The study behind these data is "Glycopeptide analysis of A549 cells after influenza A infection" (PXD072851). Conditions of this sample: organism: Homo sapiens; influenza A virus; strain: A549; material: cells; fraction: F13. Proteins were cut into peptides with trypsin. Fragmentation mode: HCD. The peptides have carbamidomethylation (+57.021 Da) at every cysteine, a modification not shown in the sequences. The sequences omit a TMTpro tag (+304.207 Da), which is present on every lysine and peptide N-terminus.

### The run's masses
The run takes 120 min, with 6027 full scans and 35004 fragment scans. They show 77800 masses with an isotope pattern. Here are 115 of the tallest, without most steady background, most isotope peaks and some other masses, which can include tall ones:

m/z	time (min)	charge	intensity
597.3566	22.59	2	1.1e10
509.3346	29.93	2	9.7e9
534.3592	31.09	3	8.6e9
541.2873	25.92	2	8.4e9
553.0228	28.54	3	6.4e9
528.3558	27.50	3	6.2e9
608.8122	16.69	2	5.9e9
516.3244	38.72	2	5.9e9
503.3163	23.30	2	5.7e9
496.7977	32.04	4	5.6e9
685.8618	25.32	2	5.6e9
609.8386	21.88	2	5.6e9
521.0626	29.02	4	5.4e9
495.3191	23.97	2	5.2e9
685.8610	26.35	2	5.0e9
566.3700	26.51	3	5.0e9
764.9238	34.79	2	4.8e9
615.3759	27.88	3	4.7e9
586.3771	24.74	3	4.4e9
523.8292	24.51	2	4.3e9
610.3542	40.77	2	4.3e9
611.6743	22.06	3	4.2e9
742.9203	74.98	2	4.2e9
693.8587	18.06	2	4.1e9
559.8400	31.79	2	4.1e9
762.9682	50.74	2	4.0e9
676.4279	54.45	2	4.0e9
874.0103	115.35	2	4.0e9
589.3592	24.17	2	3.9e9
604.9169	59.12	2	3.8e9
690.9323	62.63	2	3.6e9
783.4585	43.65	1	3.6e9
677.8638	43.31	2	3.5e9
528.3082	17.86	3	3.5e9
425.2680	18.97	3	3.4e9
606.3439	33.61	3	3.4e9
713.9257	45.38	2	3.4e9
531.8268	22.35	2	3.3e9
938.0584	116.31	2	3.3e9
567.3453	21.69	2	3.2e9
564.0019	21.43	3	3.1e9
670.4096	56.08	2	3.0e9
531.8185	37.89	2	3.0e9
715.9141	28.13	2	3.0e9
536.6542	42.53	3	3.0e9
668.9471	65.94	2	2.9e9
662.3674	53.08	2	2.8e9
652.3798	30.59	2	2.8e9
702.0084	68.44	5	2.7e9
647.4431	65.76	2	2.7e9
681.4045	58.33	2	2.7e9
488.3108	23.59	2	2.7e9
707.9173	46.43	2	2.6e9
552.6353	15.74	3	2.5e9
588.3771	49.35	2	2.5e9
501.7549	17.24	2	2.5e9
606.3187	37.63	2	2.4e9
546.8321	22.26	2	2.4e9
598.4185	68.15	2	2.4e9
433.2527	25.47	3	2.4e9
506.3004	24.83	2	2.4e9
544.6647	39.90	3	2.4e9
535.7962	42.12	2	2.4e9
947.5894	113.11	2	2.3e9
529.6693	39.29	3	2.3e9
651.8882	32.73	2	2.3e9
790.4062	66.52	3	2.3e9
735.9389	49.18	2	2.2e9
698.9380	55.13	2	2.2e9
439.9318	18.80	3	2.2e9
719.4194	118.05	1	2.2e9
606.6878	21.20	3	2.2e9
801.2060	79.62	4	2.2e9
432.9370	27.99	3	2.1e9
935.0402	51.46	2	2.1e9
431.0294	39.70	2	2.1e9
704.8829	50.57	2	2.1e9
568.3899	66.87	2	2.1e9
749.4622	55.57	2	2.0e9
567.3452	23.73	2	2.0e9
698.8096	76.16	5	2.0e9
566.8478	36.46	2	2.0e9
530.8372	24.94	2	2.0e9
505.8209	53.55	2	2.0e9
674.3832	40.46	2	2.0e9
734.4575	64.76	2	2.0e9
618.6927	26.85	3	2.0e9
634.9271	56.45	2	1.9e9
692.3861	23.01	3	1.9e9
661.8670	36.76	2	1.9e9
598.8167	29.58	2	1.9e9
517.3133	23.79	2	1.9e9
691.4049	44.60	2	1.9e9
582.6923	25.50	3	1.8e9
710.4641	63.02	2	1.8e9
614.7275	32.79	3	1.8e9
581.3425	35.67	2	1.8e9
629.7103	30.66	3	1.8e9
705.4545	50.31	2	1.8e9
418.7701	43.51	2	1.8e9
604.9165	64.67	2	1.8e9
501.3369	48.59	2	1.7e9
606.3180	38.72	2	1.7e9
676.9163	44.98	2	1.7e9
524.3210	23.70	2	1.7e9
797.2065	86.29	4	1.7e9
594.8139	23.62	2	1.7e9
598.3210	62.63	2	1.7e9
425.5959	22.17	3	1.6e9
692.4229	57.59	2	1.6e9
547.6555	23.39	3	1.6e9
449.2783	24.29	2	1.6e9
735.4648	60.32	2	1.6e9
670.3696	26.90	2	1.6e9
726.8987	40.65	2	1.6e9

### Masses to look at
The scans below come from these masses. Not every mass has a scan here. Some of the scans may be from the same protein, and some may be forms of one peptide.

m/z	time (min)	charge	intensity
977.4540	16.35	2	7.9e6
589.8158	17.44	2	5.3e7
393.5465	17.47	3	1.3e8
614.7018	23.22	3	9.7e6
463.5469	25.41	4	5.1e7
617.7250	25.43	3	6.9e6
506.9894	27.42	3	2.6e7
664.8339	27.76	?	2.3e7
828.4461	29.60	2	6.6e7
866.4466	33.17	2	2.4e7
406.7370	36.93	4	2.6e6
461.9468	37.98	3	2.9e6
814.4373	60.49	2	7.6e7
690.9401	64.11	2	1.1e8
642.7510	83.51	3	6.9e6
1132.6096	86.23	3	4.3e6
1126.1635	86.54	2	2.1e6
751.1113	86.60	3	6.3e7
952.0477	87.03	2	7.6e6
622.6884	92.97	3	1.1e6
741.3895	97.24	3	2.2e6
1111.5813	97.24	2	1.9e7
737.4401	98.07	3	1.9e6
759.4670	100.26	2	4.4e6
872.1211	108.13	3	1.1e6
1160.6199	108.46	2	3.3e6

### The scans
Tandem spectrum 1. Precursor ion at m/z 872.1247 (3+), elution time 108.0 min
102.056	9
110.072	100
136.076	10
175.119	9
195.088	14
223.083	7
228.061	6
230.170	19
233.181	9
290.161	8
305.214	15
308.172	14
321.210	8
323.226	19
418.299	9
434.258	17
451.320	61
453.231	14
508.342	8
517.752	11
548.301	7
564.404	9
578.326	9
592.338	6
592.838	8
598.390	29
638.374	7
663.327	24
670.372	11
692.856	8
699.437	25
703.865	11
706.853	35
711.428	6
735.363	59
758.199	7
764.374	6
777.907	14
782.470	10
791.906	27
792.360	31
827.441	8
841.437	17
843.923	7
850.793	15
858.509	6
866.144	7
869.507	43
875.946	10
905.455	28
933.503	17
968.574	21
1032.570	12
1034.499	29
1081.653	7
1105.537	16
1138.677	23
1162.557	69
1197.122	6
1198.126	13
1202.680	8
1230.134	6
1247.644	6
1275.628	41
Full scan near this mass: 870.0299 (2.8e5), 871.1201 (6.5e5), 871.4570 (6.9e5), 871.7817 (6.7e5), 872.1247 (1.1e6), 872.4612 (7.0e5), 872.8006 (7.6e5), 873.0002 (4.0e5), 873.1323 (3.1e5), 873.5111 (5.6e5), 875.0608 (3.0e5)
Fragment annotation:
- Imm-H, 110.072
- b8, 1162.557
- y1, 451.320
- b11^2, 735.363
- y5-CH4SO, 869.507
- b10^2, 706.853
- b6, 1034.499
- y2, 598.390
- b5, 905.455
- b12^2, 791.906
- y3, 699.437
- b3, 663.327
- y8-CH4SO, 1138.677
- y6-CH4SO, 968.574
- y5, 933.503
- b1, 434.258
- b13^2, 841.437
- b7, 1105.537
- p-CH4SO^3, 850.793
- whole tag, 305.214
- int HG, 195.088
- int GIH, 308.172
- y6, 1032.570
- y9^2, 670.372
- y4-CH4SO, 782.470
- b14-H2O^2, 875.946
- Imm-E, 102.056
- y8-H2O^2, 592.838
- y8, 1202.680
- y9-CH4SO^2, 638.374
- b2, 548.301
- y7-CH4SO, 1081.653
Candidate: ENDEIEAGIHGLVSM[Oxidation]TFK
Confidence: almost certain
From: Oxaloacetate tautomerase FAHD1, mitochondrial (FAHD1, Q6P587)

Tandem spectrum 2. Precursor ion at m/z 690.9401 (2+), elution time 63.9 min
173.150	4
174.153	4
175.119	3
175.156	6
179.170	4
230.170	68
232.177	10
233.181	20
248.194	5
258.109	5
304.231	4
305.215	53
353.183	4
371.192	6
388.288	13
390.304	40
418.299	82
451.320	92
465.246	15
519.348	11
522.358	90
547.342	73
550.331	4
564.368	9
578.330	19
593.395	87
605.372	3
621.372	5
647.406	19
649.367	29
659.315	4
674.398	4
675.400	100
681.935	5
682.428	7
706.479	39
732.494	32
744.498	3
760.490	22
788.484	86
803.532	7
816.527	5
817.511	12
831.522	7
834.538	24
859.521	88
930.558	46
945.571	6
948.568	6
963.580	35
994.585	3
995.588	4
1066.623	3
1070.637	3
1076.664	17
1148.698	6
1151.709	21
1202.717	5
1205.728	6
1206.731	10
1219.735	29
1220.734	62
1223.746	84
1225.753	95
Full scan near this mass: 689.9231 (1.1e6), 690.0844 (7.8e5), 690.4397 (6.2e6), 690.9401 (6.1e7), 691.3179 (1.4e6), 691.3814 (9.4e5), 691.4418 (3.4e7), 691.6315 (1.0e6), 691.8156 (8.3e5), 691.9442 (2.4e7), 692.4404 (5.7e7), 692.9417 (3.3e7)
Fragment annotation:
- b3, 675.400
- y1, 451.320
- y2, 522.358
- b5, 859.521
- y3, 593.395
- b4, 788.484
- b1, 418.299
- b2, 547.342
- whole tag, 305.215
- b6, 930.558
- a1, 390.304
- y4, 706.479
- y6, 963.580
- y5, 834.538
- a4, 760.490
- a3, 647.406
- y5-NH3, 817.511
- a2, 519.348
- a5, 831.522
- p-NH3^2, 682.428
- y6-H2O, 945.571
- int EQL, 371.192
- int EQ, 258.109
- p-H2O^2, 681.935
- int EQL-H2O, 353.183
Candidate: LEQLAAK
Confidence: almost certain
From: E3 SUMO-protein ligase RanBP2 (RANBP2, P49792)

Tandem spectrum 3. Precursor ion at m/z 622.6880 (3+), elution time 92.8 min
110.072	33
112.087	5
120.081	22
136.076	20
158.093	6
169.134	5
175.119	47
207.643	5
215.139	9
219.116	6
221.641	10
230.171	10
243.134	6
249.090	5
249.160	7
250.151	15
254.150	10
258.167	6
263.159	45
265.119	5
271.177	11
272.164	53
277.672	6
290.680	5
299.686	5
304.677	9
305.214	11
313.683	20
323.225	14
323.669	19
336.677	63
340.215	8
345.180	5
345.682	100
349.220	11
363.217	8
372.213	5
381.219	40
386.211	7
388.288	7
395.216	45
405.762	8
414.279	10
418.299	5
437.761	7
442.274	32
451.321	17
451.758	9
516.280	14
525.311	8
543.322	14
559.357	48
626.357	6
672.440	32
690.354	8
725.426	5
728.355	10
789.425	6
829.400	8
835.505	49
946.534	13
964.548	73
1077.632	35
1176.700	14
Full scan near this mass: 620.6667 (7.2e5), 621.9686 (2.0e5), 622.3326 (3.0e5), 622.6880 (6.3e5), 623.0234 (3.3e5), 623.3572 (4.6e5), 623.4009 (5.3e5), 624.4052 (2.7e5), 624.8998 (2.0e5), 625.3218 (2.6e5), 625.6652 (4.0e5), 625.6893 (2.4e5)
Fragment annotation:
- b3^2, 345.682
- y8, 964.548
- b3-H2O^2, 336.677
- b2^2, 272.164
- y7, 835.505
- y5, 559.357
- y1, 175.119
- b4^2, 395.216
- b2-H2O^2, 263.159
- y9, 1077.632
- Imm-H, 110.072
- b1, 442.274
- y6, 672.440
- Imm-Y, 136.076
- y10, 1176.700
- b2, 543.322
- b6^2, 516.280
- y8-H2O, 946.534
- whole tag, 305.214
- y2-NH3, 271.177
- b1^2, 221.641
- a1, 414.279
- b5^2, 451.758
- int TI, 215.139
- b3, 690.354
- b2-H2O, 525.311
- b4-H2O^2, 386.211
- b3-CH4SO, 626.357
- b4, 789.425
- y1-NH3, 158.093
- int IE, 243.134
- int TM[Oxidation], 249.090
- Imm-R-NH3, 112.087
- b4-CH4SO, 725.426
Candidate: HTM[Oxidation]VIEYIGTIIR
Confidence: almost certain
From: Histone-lysine N-methyltransferase 2D (KMT2D, O14686) (or a close relative)

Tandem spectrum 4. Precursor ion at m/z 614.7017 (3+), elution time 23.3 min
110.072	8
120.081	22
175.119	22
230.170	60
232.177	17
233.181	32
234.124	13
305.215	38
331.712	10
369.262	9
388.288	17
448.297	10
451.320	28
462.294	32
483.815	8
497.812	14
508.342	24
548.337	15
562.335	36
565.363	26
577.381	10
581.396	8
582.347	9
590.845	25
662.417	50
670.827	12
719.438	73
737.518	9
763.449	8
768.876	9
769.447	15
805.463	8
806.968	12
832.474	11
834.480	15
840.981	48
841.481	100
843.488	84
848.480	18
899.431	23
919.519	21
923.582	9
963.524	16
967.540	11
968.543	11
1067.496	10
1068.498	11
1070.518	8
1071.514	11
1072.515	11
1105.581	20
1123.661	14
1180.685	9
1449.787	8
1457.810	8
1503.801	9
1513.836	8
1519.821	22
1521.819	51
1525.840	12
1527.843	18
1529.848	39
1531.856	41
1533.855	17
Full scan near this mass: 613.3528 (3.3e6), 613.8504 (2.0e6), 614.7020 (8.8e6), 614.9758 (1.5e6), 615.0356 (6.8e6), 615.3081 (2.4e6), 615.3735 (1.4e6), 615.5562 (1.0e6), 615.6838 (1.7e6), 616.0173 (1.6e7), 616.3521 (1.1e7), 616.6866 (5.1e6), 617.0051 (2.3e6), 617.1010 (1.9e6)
Fragment annotation:
- y5, 719.438
- y4, 662.417
- whole tag, 305.215
- b5^2, 562.335
- b3^2, 462.294
- y1, 451.320
- y3, 565.363
- b6^2, 590.845
- y2, 508.342
- y7, 919.519
- y9, 1105.581
- y6, 848.480
- y3-NH3, 548.337
- b4^2, 497.812
- b5, 1123.661
- y4^2, 331.712
- b1, 737.518
- b3, 923.582
- b1^2, 369.262
- b6, 1180.685
Candidate: KGEAEGPGGK
Confidence: almost certain
From: Histone-lysine N-methyltransferase 2D (KMT2D, O14686)

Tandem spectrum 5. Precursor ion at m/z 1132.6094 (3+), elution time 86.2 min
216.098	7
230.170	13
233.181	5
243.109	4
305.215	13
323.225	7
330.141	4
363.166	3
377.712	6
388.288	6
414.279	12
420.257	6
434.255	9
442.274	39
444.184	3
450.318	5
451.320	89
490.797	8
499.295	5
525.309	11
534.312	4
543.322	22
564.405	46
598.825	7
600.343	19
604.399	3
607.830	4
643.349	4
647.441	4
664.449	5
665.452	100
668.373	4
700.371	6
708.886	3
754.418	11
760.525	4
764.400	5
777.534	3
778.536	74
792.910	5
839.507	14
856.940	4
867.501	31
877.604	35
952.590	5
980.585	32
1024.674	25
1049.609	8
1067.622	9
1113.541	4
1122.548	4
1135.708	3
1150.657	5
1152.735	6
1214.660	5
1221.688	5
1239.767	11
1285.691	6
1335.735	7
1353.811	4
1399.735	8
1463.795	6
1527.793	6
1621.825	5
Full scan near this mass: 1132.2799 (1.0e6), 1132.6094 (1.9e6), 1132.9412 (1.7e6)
Fragment annotation:
- y3, 665.452
- y1, 451.320
- y4, 778.536
- y2, 564.405
- b1, 442.274
- y5, 877.604
- b7, 980.585
- b6, 867.501
- y6, 1024.674
- b2, 543.322
- b3, 600.343
- a6, 839.507
- whole tag, 305.215
- a1, 414.279
- b2-H2O, 525.309
- y8, 1239.767
- b5, 754.418
- b6^2, 434.255
- b8, 1067.622
- b7^2, 490.797
- b11, 1399.735
- b8-H2O, 1049.609
- b11-CH4SO, 1335.735
- int NT, 216.098
- b9-H2O^2, 598.825
- b10, 1285.691
- y7, 1152.735
- b5^2, 377.712
- b11^2, 700.371
- b12-CH4SO, 1463.795
- b12, 1527.793
- b12^2, 764.400
- b9, 1214.660
- a7, 952.590
- b9-CH4SO, 1150.657
- b13^2, 792.910
- b10-CH4SO, 1221.688
- y9, 1353.811
- b9^2, 607.830
- int NQ, 243.109
- b8^2, 534.312
- b10^2, 643.349
- int NTN, 330.141
- b14^2, 856.940
- b19-NH3^2, 1113.541
- y3-H2O, 647.441
- y4-H2O, 760.525
- y7-NH3, 1135.708
- int NTNN, 444.184
- int SQF, 363.166
Candidate: HTGPGLLSM[Oxidation]ANQGQNTNNSQFVITLK selected as M+1
Confidence: highly likely
From: E3 SUMO-protein ligase RanBP2 (RANBP2, P49792)

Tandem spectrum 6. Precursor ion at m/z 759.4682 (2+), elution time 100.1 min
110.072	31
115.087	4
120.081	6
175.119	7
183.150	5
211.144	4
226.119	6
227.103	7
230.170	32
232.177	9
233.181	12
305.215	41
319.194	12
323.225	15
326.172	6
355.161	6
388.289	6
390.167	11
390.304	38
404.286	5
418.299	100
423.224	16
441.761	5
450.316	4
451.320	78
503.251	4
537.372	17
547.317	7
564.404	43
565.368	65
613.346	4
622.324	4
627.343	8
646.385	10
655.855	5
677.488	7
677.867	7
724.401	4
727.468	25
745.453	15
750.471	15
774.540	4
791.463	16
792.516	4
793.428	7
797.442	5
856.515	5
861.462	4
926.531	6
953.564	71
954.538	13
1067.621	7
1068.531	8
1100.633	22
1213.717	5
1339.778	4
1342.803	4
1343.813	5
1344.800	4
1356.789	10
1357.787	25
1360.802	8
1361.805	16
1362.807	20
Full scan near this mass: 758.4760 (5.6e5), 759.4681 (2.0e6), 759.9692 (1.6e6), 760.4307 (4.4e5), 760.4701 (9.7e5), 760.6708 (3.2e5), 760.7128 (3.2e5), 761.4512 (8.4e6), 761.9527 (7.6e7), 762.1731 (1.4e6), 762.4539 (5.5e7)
Fragment annotation:
- b1, 418.299
- y1, 451.320
- y5, 953.564
- b2, 565.368
- y2, 564.404
- whole tag, 305.215
- a1, 390.304
- y3, 727.468
- y6, 1100.633
- a2, 537.372
- b4, 791.463
- int PEY, 390.167
- int PE, 227.103
- b6, 1067.621
- Imm-F, 120.081
- y4, 856.515
- int PEYL, 503.251
Candidate: LFPEYLK
Confidence: almost certain
From: Histone-lysine N-methyltransferase 2D (KMT2D, O14686)

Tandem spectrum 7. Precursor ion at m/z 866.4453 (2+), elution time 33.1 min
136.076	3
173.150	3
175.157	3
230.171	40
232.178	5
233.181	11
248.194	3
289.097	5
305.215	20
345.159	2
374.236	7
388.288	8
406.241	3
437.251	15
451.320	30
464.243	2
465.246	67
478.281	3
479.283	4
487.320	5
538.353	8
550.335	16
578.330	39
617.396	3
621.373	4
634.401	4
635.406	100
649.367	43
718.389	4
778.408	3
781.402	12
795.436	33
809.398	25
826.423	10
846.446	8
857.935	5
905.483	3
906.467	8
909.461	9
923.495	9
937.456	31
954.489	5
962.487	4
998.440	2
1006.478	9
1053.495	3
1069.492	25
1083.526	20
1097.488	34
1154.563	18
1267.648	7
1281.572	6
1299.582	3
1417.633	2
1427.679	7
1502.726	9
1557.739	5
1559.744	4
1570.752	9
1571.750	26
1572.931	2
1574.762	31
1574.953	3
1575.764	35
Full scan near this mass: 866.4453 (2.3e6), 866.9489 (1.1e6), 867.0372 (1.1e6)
Fragment annotation:
- y3, 635.406
- b1, 465.246
- b3, 649.367
- b2, 578.330
- b6, 1097.488
- y4, 795.436
- b5, 937.456
- y1, 451.320
- b4, 809.398
- a6, 1069.492
- y6, 1083.526
- whole tag, 305.215
- y7, 1154.563
- a2, 550.335
- a1, 437.251
- a4, 781.402
- y5, 923.495
- a5, 909.461
- y2, 538.353
- y5-NH3, 906.467
- y8, 1267.648
- b8, 1281.572
- int CQ, 289.097
- p-NH3^2, 857.935
- a3, 621.373
- y4-NH3, 778.408
- y5-H2O, 905.483
- y3-H2O, 617.396
- int IAC, 345.159
Candidate: CIACQCPSK
Confidence: almost certain
From: E3 SUMO-protein ligase RanBP2 (RANBP2, P49792)

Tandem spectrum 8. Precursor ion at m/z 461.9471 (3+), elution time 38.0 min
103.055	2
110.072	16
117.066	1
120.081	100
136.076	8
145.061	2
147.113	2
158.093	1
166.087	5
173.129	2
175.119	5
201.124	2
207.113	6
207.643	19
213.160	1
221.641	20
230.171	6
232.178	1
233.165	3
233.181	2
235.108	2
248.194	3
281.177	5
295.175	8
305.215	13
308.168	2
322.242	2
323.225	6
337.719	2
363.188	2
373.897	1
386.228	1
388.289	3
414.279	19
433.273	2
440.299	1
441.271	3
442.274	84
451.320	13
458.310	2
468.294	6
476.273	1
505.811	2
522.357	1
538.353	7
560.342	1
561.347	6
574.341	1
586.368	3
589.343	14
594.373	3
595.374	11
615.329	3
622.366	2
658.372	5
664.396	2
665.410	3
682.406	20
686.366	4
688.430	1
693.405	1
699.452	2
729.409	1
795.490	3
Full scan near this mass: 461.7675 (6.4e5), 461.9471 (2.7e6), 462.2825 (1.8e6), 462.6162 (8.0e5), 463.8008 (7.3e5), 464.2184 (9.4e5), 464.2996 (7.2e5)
Fragment annotation:
- Imm-F, 120.081
- b1, 442.274
- y4, 682.406
- b1^2, 221.641
- a1, 414.279
- Imm-H, 110.072
- b2, 589.343
- y1, 451.320
- whole tag, 305.215
- y3, 595.374
- b2^2, 295.175
- y2, 538.353
- a2, 561.347
- y5, 795.490
- int SG, 145.061
- int LS, 201.124
- int LS-CO, 173.129
- y4-H2O, 664.396
- b4-H2O^2, 386.228
- int SG-CO, 117.066
Candidate: HFLSGSK
Confidence: almost certain
From: DNA polymerase subunit gamma-2 (POLG2, Q9UHN1)

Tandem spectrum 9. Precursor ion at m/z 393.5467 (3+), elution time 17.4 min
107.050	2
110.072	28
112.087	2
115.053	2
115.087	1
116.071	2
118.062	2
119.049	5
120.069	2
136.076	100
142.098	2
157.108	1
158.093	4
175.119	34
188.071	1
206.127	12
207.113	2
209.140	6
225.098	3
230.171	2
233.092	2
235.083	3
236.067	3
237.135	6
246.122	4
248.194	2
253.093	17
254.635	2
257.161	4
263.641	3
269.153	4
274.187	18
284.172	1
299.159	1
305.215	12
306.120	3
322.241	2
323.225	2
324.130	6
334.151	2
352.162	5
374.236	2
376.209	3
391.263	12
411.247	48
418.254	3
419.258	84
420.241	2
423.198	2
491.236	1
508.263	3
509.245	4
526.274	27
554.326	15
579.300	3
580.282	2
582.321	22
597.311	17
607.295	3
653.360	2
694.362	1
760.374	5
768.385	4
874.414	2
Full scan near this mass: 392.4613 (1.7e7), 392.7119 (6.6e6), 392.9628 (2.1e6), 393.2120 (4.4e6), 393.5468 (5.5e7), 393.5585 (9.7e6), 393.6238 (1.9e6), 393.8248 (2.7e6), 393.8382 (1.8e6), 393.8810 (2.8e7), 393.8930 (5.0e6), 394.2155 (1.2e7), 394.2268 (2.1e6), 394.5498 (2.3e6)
Fragment annotation:
- Imm-Y, 136.076
- b1, 419.258
- y3, 411.247
- y1, 175.119
- Imm-H, 110.072
- y4, 526.274
- b2, 582.321
- y2, 274.187
- y5, 597.311
- int DH, 253.093
- a2, 554.326
- y3^2, 206.127
- whole tag, 305.215
- a1, 391.263
- int HV, 237.135
- int HV-CO, 209.140
- int ADH, 324.130
- y6, 760.374
- int DHV, 352.162
- y4-NH3, 509.245
- b4, 768.385
- y2-NH3, 257.161
- y1-NH3, 158.093
- int DH-CO, 225.098
- y4-H2O, 508.263
- y5-H2O, 579.300
- y4^2, 263.641
- Imm-R-NH3, 112.087
- y4-H2O^2, 254.635
- y5-NH3, 580.282
- int ADHV, 423.198
- b3, 653.360
- y5^2, 299.159
- y1-H2O, 157.108
Candidate: NYADHVR
Confidence: almost certain
From: Oxaloacetate tautomerase FAHD1, mitochondrial (FAHD1, Q6P587)

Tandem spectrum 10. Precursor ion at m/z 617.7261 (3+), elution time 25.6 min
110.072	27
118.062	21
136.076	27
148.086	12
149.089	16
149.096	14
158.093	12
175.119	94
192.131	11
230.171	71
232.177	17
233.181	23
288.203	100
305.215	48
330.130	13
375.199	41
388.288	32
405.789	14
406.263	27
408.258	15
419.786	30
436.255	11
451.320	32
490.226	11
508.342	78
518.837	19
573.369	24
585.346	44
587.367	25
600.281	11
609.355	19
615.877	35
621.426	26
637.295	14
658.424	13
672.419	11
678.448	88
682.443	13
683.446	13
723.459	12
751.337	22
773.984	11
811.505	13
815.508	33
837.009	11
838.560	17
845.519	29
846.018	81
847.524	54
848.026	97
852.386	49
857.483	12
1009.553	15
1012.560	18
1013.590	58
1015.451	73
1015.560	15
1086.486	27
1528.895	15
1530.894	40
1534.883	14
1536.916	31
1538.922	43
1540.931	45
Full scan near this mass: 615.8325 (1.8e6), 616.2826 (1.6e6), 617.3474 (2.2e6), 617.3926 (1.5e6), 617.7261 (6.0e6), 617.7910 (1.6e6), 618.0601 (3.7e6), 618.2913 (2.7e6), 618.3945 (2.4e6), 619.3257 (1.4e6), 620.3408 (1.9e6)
Fragment annotation:
- y4, 678.448
- y2, 508.342
- whole tag, 305.215
- b6^2, 615.877
- y5, 815.508
- y1, 451.320
- b2^2, 419.786
- Imm-H, 110.072
- b1, 406.263
- y3, 621.426
- b5^2, 587.367
- b4^2, 518.837
- b2, 838.560
- y5^2, 408.258
- y8^2, 723.459
- b7^2, 672.419
Candidate: TKPTHGIGK
Confidence: almost certain
From: Large ribosomal subunit protein mL48 (MRPL48, Q96GC5)

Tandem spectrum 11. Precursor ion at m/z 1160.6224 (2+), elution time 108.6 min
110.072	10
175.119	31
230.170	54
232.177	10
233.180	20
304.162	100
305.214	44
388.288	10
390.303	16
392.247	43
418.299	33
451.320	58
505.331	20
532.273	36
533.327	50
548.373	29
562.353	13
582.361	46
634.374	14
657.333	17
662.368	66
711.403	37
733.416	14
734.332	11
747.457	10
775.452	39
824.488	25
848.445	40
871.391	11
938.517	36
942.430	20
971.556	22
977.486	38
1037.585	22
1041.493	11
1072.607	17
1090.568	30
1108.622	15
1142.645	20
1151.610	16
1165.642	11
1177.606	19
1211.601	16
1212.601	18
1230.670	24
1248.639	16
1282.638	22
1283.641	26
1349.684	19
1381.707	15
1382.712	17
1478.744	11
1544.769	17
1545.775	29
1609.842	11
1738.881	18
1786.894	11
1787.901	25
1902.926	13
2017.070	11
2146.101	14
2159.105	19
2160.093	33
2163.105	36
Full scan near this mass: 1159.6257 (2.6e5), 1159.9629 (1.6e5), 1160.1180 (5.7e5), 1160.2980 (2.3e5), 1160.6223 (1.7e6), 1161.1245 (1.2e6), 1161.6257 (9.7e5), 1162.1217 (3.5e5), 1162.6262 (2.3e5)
Fragment annotation:
- y1, 451.320
- y2, 582.361
- whole tag, 305.214
- b1, 392.247
- b6, 848.445
- b7, 977.486
- y3, 711.403
- b8, 1090.568
- y4, 824.488
- y8, 1230.670
- y5, 971.556
- b2, 505.331
- b11, 1349.684
- b9, 1177.606
- b14, 1738.881
- y6, 1072.607
- p-H2O^2, 1151.610
- b10, 1248.639
- b5, 733.416
- b3, 562.353
- b12-H2O, 1478.744
- b13, 1609.842
Candidate: SLGGNDELSATFLEMK
Confidence: almost certain
From: E3 SUMO-protein ligase RanBP2 (RANBP2, P49792) (or a close relative)

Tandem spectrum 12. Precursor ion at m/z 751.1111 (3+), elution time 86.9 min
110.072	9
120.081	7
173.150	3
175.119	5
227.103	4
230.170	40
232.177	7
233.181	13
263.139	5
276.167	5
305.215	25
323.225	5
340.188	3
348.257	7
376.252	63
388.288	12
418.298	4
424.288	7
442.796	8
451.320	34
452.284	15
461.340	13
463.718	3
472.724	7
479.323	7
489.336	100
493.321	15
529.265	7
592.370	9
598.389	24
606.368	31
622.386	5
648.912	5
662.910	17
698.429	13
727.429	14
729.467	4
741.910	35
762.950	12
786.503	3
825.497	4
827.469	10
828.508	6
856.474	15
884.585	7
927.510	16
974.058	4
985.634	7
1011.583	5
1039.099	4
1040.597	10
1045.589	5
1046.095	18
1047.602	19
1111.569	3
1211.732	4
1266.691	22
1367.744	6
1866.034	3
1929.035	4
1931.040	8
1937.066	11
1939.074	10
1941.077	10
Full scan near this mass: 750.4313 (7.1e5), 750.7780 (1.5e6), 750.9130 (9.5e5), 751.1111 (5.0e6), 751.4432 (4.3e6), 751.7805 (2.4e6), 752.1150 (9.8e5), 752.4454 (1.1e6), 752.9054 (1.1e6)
Fragment annotation:
- y1, 451.320
- b5^2, 606.368
- whole tag, 305.215
- y2, 598.389
- y8, 1266.691
- b6^2, 662.910
- y5, 927.510
- b1, 452.284
- b3^2, 493.321
- y4, 856.474
- y3, 727.429
- b7^2, 698.429
- b8^2, 762.950
- y6, 1040.597
- b9^2, 827.469
- b2^2, 442.796
- b3, 985.634
- a1, 424.288
- Imm-F, 120.081
- b2, 884.585
- y9, 1367.744
- b5, 1211.732
- int PEL, 340.188
Candidate: FKTPELAEEFK
Confidence: almost certain
From: E3 SUMO-protein ligase RanBP2 (RANBP2, P49792) (or a close relative)

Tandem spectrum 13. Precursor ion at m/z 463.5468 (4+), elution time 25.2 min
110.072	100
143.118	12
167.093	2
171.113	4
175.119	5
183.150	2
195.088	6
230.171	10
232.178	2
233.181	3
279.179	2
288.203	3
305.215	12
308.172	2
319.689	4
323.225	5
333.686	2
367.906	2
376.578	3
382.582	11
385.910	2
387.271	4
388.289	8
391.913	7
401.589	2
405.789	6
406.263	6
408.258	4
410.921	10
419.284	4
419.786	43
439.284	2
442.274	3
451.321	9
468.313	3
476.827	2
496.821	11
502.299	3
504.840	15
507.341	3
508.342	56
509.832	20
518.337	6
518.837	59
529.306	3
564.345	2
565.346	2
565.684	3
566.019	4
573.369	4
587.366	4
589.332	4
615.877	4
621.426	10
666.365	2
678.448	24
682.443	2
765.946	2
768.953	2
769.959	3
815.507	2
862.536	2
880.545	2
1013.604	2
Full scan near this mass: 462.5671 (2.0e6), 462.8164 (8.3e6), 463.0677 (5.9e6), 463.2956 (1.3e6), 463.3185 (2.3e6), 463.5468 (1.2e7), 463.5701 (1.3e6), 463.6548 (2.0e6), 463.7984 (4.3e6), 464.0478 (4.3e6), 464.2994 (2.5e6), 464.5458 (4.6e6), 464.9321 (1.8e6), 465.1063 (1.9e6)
The same neutral mass as scan 10, at another charge and at about the same time. The peaks in common include that scan's b5^2, b6^2, y1, y2, y3, y4, y5 and y5^2.
Fragment annotation:
- Imm-H, 110.072
- b4^2, 518.837
- y2, 508.342
- b2^2, 419.786
- y4, 678.448
- b4-H2O^2, 509.832
- int GI-CO, 143.118
- whole tag, 305.215
- b6^3, 410.921
- y3, 621.426
- y1, 451.321
- b5^3, 391.913
- int HG, 195.088
- b1, 406.263
- y5^2, 408.258
- b6^2, 615.877
- b5^2, 587.366
- int GI, 171.113
- b3^2, 468.313
- int HG-CO, 167.093
- int HGI, 308.172
- y7, 1013.604
- y5, 815.507
Candidate: TKPTHGIGK
Confidence: almost certain
From: Large ribosomal subunit protein mL48 (MRPL48, Q96GC5)

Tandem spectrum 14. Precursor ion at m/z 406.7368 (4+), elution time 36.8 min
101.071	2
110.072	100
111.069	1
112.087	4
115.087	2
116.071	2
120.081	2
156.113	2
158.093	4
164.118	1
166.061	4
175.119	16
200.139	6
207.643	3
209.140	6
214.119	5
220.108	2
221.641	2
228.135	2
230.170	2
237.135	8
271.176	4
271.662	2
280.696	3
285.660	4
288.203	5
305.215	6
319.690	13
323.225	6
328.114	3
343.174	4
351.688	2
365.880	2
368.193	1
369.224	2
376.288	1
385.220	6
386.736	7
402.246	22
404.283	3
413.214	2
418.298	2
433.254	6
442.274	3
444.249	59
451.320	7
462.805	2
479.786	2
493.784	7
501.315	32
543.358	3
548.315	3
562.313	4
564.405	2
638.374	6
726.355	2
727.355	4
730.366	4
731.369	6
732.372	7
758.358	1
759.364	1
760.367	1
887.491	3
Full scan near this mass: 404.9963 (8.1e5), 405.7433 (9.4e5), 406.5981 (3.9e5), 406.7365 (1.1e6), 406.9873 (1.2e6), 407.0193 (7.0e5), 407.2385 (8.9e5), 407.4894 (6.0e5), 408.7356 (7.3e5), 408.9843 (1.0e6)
Fragment annotation:
- Imm-H, 110.072
- b5^2, 444.249
- y4, 501.315
- y3, 402.246
- y1, 175.119
- y5^2, 319.690
- int VH, 237.135
- b4^2, 386.736
- b6^2, 493.784
- whole tag, 305.215
- y5, 638.374
- int VH-CO, 209.140
- int NI-CO, 200.139
- y3-NH3, 385.220
- y2, 288.203
- int VN, 214.119
- y1-NH3, 158.093
- y2-NH3, 271.176
- Imm-R-NH3, 112.087
- b7^2, 562.313
- b5, 887.491
- int PDD, 328.114
- b1, 404.283
- b2-NH3, 543.358
- b2^2, 280.696
- int NI, 228.135
- y6^2, 369.224
- a1, 376.288
Candidate: VRPDDVHVNIR
Confidence: almost certain
From: E3 SUMO-protein ligase RanBP2 (RANBP2, P49792) (or a close relative)

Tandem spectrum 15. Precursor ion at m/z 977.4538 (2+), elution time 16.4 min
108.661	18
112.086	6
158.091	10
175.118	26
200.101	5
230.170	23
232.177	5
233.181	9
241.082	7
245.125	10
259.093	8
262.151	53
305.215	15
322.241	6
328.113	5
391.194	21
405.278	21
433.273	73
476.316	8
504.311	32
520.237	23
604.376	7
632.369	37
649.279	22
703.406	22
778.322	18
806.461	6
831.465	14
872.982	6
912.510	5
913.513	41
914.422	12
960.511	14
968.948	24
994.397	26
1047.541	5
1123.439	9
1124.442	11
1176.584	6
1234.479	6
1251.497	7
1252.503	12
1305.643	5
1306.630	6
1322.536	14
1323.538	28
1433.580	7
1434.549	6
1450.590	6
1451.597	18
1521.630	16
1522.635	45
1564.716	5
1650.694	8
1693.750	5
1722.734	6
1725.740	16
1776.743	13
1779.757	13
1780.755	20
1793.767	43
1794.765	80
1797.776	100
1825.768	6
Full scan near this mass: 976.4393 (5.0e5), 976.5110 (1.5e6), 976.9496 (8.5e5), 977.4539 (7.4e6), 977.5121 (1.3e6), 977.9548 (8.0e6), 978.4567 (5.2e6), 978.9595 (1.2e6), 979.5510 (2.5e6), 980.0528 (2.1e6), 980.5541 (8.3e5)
Fragment annotation:
- b1, 433.273
- y2, 262.151
- b3, 632.369
- b2, 504.311
- y8, 994.397
- y1, 175.118
- p-NH3^2, 968.948
- y4, 520.237
- y5, 649.279
- b4, 703.406
- a1, 405.278
- y3, 391.194
- y6, 778.322
- y13, 1521.630
- whole tag, 305.215
- b5, 831.465
- y11, 1322.536
- b6, 960.511
- y9 iso1, 1124.442
- y1-NH3, 158.091
- y2-NH3, 245.125
- y9, 1123.439
- a2, 476.316
- int EE, 259.093
- a3, 604.376
- y10, 1251.497
- int EE-H2O, 241.082
- y12-NH3, 1433.580
- Imm-R-NH3, 112.086
- y12, 1450.590
- y10-NH3, 1234.479
- b8, 1176.584
- b7, 1047.541
- int AQ, 200.101
Candidate: QAQAQESEEEEESR
Confidence: almost certain
From: DnaJ homolog subfamily C member 17 (DNAJC17, Q9NVM6)

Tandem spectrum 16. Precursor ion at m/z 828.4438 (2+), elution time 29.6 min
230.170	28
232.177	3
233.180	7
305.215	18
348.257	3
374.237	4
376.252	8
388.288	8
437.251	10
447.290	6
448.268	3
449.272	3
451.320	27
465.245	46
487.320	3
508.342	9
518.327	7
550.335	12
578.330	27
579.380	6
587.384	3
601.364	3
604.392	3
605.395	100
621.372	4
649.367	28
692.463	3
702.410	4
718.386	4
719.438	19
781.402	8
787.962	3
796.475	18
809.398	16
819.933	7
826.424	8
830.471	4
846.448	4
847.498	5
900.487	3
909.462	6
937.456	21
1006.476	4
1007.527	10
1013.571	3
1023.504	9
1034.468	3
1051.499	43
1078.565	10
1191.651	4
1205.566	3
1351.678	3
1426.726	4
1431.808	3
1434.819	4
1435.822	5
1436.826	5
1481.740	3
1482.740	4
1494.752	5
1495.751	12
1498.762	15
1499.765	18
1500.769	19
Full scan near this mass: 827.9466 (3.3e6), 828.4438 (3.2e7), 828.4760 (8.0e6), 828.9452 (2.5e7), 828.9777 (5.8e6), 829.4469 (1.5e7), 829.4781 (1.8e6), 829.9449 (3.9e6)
Fragment annotation:
- y3, 605.395
- b1, 465.245
- b6, 1051.499
- b3, 649.367
- y1, 451.320
- b2, 578.330
- b5, 937.456
- y4, 719.438
- whole tag, 305.215
- b4, 809.398
- a2, 550.335
- y7, 1078.565
- y6, 1007.527
- a1, 437.251
- a6, 1023.504
- y2, 508.342
- a4, 781.402
- p-NH3^2, 819.933
- a5, 909.462
- y5, 847.498
- y5-NH3, 830.471
- y4-NH3, 702.410
- a3, 621.372
- y8, 1191.651
- y3-H2O, 587.384
- b6-NH3, 1034.468
- b8, 1205.566
Candidate: CIACQNPGK
Confidence: almost certain
From: E3 SUMO-protein ligase RanBP2 (RANBP2, P49792)

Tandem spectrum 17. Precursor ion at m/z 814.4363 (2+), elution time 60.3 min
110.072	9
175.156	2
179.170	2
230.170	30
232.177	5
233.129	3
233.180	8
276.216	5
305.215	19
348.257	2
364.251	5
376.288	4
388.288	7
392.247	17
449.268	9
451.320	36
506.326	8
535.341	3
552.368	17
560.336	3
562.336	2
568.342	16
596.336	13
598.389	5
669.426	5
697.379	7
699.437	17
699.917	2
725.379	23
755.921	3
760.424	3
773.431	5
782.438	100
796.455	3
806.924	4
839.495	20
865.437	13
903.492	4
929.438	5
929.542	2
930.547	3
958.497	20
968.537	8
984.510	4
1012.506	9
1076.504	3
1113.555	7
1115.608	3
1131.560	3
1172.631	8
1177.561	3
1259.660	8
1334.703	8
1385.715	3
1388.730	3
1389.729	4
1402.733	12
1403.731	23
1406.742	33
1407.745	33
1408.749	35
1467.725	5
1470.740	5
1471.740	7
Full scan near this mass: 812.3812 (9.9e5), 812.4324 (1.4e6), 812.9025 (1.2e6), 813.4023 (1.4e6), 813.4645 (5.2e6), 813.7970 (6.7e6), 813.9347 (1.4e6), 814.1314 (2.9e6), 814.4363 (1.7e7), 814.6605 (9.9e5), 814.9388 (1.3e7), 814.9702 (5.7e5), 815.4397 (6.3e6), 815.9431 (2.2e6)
Fragment annotation:
- p-CH4SO^2, 782.438
- y1, 451.320
- b4, 725.379
- y5-CH4SO, 839.495
- whole tag, 305.215
- y2, 552.368
- b1, 392.247
- y3, 699.437
- a3, 568.342
- b6-CH4SO, 865.437
- b3, 596.336
- b7-CH4SO, 1012.506
- b2, 449.268
- y8-CH4SO, 1172.631
- y6-CH4SO, 968.537
- b8-CH4SO, 1113.555
- a1, 364.251
- b6, 929.438
- y5, 903.492
- y2-NH3, 535.341
- b8, 1177.561
- y7-CH4SO, 1115.608
- b7, 1076.504
Candidate: SGFEGM[Oxidation]FTK
Confidence: almost certain
From: E3 SUMO-protein ligase RanBP2 (RANBP2, P49792)

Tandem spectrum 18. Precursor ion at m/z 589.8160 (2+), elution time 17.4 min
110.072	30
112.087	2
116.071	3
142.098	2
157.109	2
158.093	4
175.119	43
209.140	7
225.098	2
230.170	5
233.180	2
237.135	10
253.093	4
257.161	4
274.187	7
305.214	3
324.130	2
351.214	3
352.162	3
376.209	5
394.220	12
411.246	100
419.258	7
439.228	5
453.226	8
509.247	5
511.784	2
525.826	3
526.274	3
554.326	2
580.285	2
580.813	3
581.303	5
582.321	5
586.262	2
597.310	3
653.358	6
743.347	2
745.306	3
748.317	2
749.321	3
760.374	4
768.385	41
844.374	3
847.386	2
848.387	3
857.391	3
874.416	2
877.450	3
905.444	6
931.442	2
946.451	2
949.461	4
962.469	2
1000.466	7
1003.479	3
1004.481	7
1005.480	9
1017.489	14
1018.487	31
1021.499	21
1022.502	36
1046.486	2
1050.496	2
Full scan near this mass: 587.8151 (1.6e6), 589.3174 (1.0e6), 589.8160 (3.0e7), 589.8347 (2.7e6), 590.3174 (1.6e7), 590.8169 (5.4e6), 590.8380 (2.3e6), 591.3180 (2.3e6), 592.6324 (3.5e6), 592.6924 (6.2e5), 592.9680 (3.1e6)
The same neutral mass as scan 9, in a different charge state and at about the same time. Recurring here: that scan's b3, b4, y1, y2, y3, y4, y5 and y6.
Fragment annotation:
- y3, 411.246
- y1, 175.119
- b4, 768.385
- Imm-H, 110.072
- y3-NH3, 394.220
- int HV, 237.135
- b5^2, 453.226
- b1, 419.258
- y2, 274.187
- int HV-CO, 209.140
- b3, 653.358
- b5, 905.444
- b2, 582.321
- y4-NH3, 509.247
- p-NH3^2, 581.303
- y1-NH3, 158.093
- int DH, 253.093
- y6, 760.374
- y2-NH3, 257.161
- y4, 526.274
- a5, 877.450
- p-H2O^2, 580.813
- y5, 597.310
- whole tag, 305.214
- int DHV, 352.162
- int ADH, 324.130
- int DH-CO, 225.098
- Imm-R-NH3, 112.087
- a2, 554.326
- y6-NH3, 743.347
- y5-NH3, 580.285
- y1-H2O, 157.109
Candidate: NYADHVR
Confidence: almost certain
From: Oxaloacetate tautomerase FAHD1, mitochondrial (FAHD1, Q6P587)

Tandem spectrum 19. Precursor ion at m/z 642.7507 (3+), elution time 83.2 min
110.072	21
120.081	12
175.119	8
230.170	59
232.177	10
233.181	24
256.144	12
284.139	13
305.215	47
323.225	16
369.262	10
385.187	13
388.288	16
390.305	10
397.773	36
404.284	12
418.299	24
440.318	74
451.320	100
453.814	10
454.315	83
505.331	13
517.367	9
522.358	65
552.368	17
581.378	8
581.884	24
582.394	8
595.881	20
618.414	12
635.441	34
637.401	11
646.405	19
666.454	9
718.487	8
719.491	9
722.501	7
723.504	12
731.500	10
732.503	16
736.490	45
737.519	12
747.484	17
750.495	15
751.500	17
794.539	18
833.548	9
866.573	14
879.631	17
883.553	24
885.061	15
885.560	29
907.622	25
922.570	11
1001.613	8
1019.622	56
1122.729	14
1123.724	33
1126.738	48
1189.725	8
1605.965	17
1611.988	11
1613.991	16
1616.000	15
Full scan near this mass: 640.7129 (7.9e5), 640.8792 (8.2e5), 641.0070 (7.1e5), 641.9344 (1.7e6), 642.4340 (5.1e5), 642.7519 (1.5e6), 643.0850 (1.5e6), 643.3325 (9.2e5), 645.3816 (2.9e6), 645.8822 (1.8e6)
Fragment annotation:
- y1, 451.320
- b3^2, 454.315
- y2, 522.358
- y6, 1019.622
- whole tag, 305.215
- y4, 736.490
- b2^2, 397.773
- y3, 635.441
- b3, 907.622
- b5^2, 595.881
- b6^2, 646.405
- b2, 794.539
- a3, 879.631
- y2-NH3, 505.331
- int PWT, 385.187
- int PW, 284.139
- int PW-CO, 256.144
- y3-NH3, 618.414
- b1, 737.519
- b6-H2O^2, 637.401
- y5, 922.570
- b1^2, 369.262
- y8, 1189.725
- y6-H2O, 1001.613
Candidate: KGLPWTLAK
Confidence: almost certain
From: Oxaloacetate tautomerase FAHD1, mitochondrial (FAHD1, Q6P587)

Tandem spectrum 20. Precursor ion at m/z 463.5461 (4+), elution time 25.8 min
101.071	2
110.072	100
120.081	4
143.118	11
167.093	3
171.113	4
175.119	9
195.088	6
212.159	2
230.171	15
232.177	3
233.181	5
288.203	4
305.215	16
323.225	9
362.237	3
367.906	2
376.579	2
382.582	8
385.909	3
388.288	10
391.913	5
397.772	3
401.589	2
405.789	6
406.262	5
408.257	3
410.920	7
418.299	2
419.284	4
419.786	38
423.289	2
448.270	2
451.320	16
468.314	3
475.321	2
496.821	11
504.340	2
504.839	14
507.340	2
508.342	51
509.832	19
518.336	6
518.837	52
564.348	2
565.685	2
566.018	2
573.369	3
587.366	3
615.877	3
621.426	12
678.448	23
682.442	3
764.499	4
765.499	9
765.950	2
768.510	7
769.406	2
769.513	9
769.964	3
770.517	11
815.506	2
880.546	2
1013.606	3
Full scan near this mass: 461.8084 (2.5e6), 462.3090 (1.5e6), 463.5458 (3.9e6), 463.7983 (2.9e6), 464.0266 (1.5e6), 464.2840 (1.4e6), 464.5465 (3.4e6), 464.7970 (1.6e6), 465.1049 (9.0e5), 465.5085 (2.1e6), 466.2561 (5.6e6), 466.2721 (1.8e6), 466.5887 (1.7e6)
The same neutral mass as scan 10, at another charge and at about the same time. Shared peaks include that scan's b5^2, b6^2, y1, y2, y3, y4, y5 and y5^2.
Fragment annotation:
- Imm-H, 110.072
- b4^2, 518.837
- y2, 508.342
- b2^2, 419.786
- y4, 678.448
- b4-H2O^2, 509.832
- y1, 451.320
- whole tag, 305.215
- y3, 621.426
- int GI-CO, 143.118
- b6^3, 410.920
- int HG, 195.088
- b5^3, 391.913
- b1, 406.262
- int GI, 171.113
- y5^2, 408.257
- b6^2, 615.877
- b5^2, 587.366
- y7, 1013.606
- int HG-CO, 167.093
- b3^2, 468.314
- y5, 815.506
Candidate: TKPTHGIGK
Confidence: almost certain
From: Large ribosomal subunit protein mL48 (MRPL48, Q96GC5)

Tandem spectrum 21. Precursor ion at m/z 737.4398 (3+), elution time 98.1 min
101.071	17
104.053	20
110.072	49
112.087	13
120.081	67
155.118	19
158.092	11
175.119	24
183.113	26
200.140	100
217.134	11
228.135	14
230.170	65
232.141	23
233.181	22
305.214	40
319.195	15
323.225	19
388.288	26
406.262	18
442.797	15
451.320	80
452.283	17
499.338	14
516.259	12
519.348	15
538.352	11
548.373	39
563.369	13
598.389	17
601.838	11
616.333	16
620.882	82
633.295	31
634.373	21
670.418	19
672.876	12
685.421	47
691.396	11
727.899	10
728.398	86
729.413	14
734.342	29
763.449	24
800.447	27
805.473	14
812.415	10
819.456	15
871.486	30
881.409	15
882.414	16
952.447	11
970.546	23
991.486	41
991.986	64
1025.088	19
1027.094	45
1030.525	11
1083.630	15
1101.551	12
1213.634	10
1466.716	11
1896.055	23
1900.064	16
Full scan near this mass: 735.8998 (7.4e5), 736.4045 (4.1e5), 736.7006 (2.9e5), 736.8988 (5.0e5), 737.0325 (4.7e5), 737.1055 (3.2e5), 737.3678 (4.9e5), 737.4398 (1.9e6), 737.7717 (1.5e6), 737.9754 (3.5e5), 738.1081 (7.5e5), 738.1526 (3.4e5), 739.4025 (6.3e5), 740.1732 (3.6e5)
Fragment annotation:
- b5^2, 620.882
- y1, 451.320
- Imm-F, 120.081
- y3, 685.421
- whole tag, 305.214
- y5, 871.486
- y4, 800.447
- b8^2, 763.449
- y6, 970.546
- b6^2, 670.418
- b1, 452.283
- Imm-Q, 101.071
- y2, 598.389
- b2^2, 442.797
- b3^2, 499.338
- b4^2, 563.369
- y8, 1213.634
Candidate: FKLQDVADSFK
Confidence: almost certain
From: E3 SUMO-protein ligase RanBP2 (RANBP2, P49792) (or a close relative)

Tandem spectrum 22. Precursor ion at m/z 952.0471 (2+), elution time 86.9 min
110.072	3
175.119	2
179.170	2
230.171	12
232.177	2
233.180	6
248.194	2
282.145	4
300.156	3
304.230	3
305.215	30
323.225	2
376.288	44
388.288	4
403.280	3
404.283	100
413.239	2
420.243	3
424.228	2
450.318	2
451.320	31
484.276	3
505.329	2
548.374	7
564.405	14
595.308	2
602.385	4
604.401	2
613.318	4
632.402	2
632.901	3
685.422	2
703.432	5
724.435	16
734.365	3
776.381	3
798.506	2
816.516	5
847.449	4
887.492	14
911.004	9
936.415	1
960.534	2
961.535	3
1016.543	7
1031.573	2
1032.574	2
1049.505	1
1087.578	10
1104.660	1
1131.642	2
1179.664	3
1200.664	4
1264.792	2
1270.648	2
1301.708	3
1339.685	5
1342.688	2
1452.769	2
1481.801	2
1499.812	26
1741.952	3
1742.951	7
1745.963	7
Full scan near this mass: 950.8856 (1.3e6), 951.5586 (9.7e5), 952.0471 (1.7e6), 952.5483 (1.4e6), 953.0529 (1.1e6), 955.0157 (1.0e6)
Fragment annotation:
- b1, 404.283
- a1, 376.288
- y1, 451.320
- whole tag, 305.215
- y10, 1499.812
- y3, 724.435
- y4, 887.492
- y2, 564.405
- y6, 1087.578
- y5, 1016.543
- b9, 1339.685
- b5, 816.516
- b4, 703.432
- int PTT-H2O, 282.145
- y7, 1200.664
- int PTTLAE, 613.318
- b3, 602.385
- y8, 1301.708
- int PTT, 300.156
- int PTTLA, 484.276
- b8, 1179.664
- int PTTL, 413.239
- y10-H2O, 1481.801
- b5-H2O, 798.506
- b4-H2O, 685.422
- b10, 1452.769
Candidate: VPTTLAEYCIK
Confidence: almost certain
From: Ubiquitin-conjugating enzyme E2 R2 (UBE2R2, Q712K3)

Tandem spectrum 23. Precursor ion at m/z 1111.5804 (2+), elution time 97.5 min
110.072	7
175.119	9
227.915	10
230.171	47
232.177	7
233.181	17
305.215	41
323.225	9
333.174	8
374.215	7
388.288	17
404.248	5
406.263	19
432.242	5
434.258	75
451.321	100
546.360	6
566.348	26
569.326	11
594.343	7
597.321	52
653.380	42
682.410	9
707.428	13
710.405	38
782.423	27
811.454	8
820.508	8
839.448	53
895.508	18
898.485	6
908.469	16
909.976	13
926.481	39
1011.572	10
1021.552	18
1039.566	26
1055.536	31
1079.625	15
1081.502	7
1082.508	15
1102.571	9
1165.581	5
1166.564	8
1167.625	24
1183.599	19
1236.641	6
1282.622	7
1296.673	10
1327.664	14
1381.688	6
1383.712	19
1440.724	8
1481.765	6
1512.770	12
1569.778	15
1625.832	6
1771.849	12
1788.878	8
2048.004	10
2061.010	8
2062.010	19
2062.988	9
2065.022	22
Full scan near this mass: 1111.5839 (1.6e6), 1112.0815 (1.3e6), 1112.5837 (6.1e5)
Fragment annotation:
- y1, 451.321
- b1, 434.258
- b4, 839.448
- b2, 597.321
- y3, 653.380
- whole tag, 305.215
- b5, 926.481
- b3, 710.405
- y6, 1055.536
- y4, 782.423
- b6, 1039.566
- y2, 566.348
- b7, 1167.625
- a1, 406.263
- y9, 1383.712
- y7, 1183.599
- b6-H2O, 1021.552
- y5, 895.508
- b5-H2O, 908.469
- b10, 1569.778
- b8, 1327.664
- b12, 1771.849
- a2, 569.326
- y8, 1296.673
- a6, 1011.572
- a3, 682.410
- p-H2O^2, 1102.571
- y7-NH3, 1166.564
- a4, 811.454
- a5, 898.485
- y11, 1625.832
- y7-H2O, 1165.581
Candidate: EYLESLQCLESDK
Confidence: almost certain
From: E3 SUMO-protein ligase RanBP2 (RANBP2, P49792) (or a close relative)

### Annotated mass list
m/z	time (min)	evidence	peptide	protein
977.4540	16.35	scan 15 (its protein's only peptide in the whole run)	QAQAQESEEEEESR	DNAJC17 (rests on one peptide)
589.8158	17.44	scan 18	NYADHVR	FAHD1
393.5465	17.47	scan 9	NYADHVR	FAHD1
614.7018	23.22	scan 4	KGEAEGPGGK	KMT2D
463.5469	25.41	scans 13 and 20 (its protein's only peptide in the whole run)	TKPTHGIGK	MRPL48 (rests on one peptide)
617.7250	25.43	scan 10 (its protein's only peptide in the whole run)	TKPTHGIGK	MRPL48 (rests on one peptide)
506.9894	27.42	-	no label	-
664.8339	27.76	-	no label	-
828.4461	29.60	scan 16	CIACQNPGK	RANBP2
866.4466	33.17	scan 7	CIACQCPSK	RANBP2
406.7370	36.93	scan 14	VRPDDVHVNIR	RANBP2 (or a close relative)
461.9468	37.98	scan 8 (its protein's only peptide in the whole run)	HFLSGSK	POLG2 (rests on one peptide)
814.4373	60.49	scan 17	SGFEGM[Oxidation]FTK	RANBP2
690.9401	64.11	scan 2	LEQLAAK	RANBP2
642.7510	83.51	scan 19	KGLPWTLAK	FAHD1
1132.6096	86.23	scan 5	HTGPGLLSM[Oxidation]ANQGQNTNNSQFVITLK selected as M+1	RANBP2
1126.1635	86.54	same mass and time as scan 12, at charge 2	FKTPELAEEFK	RANBP2 (or a close relative)
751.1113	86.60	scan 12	FKTPELAEEFK	RANBP2 (or a close relative)
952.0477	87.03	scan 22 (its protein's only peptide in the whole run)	VPTTLAEYCIK	UBE2R2 (rests on one peptide)
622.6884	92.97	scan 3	HTM[Oxidation]VIEYIGTIIR	KMT2D (or a close relative)
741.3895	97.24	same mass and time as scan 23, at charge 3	EYLESLQCLESDK	RANBP2 (or a close relative)
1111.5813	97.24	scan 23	EYLESLQCLESDK	RANBP2 (or a close relative)
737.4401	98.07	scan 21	FKLQDVADSFK	RANBP2 (or a close relative)
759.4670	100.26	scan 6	LFPEYLK	KMT2D
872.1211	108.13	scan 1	ENDEIEAGIHGLVSM[Oxidation]TFK	FAHD1
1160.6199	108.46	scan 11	SLGGNDELSATFLEMK	RANBP2 (or a close relative)

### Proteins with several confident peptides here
- Scans 1, 9, 18 and 19: 3 peptides of Oxaloacetate tautomerase FAHD1, mitochondrial (FAHD1, Q6P587). These scans cover residues 23-29, 112-120 and 198-215 of its 221 residues.
- Scans 2, 5, 7, 11, 12, 14, 16, 17, 21 and 23: 10 peptides of E3 SUMO-protein ligase RanBP2 (RANBP2, P49792). These scans cover residues 160-170, 213-225, 271-286, 1597-1605, 1626-1634, 1744-1752, 2119-2136, 2423-2433 and 3152-3177 of its 3224 residues. 5 of the peptides could also come from a close relative.
- Scans 3, 4 and 6: 3 peptides of Histone-lysine N-methyltransferase 2D (KMT2D, O14686). These scans cover residues 4832-4841, 5283-5289 and 5420-5432 of its 5537 residues. 1 of the peptides could also come from a close relative.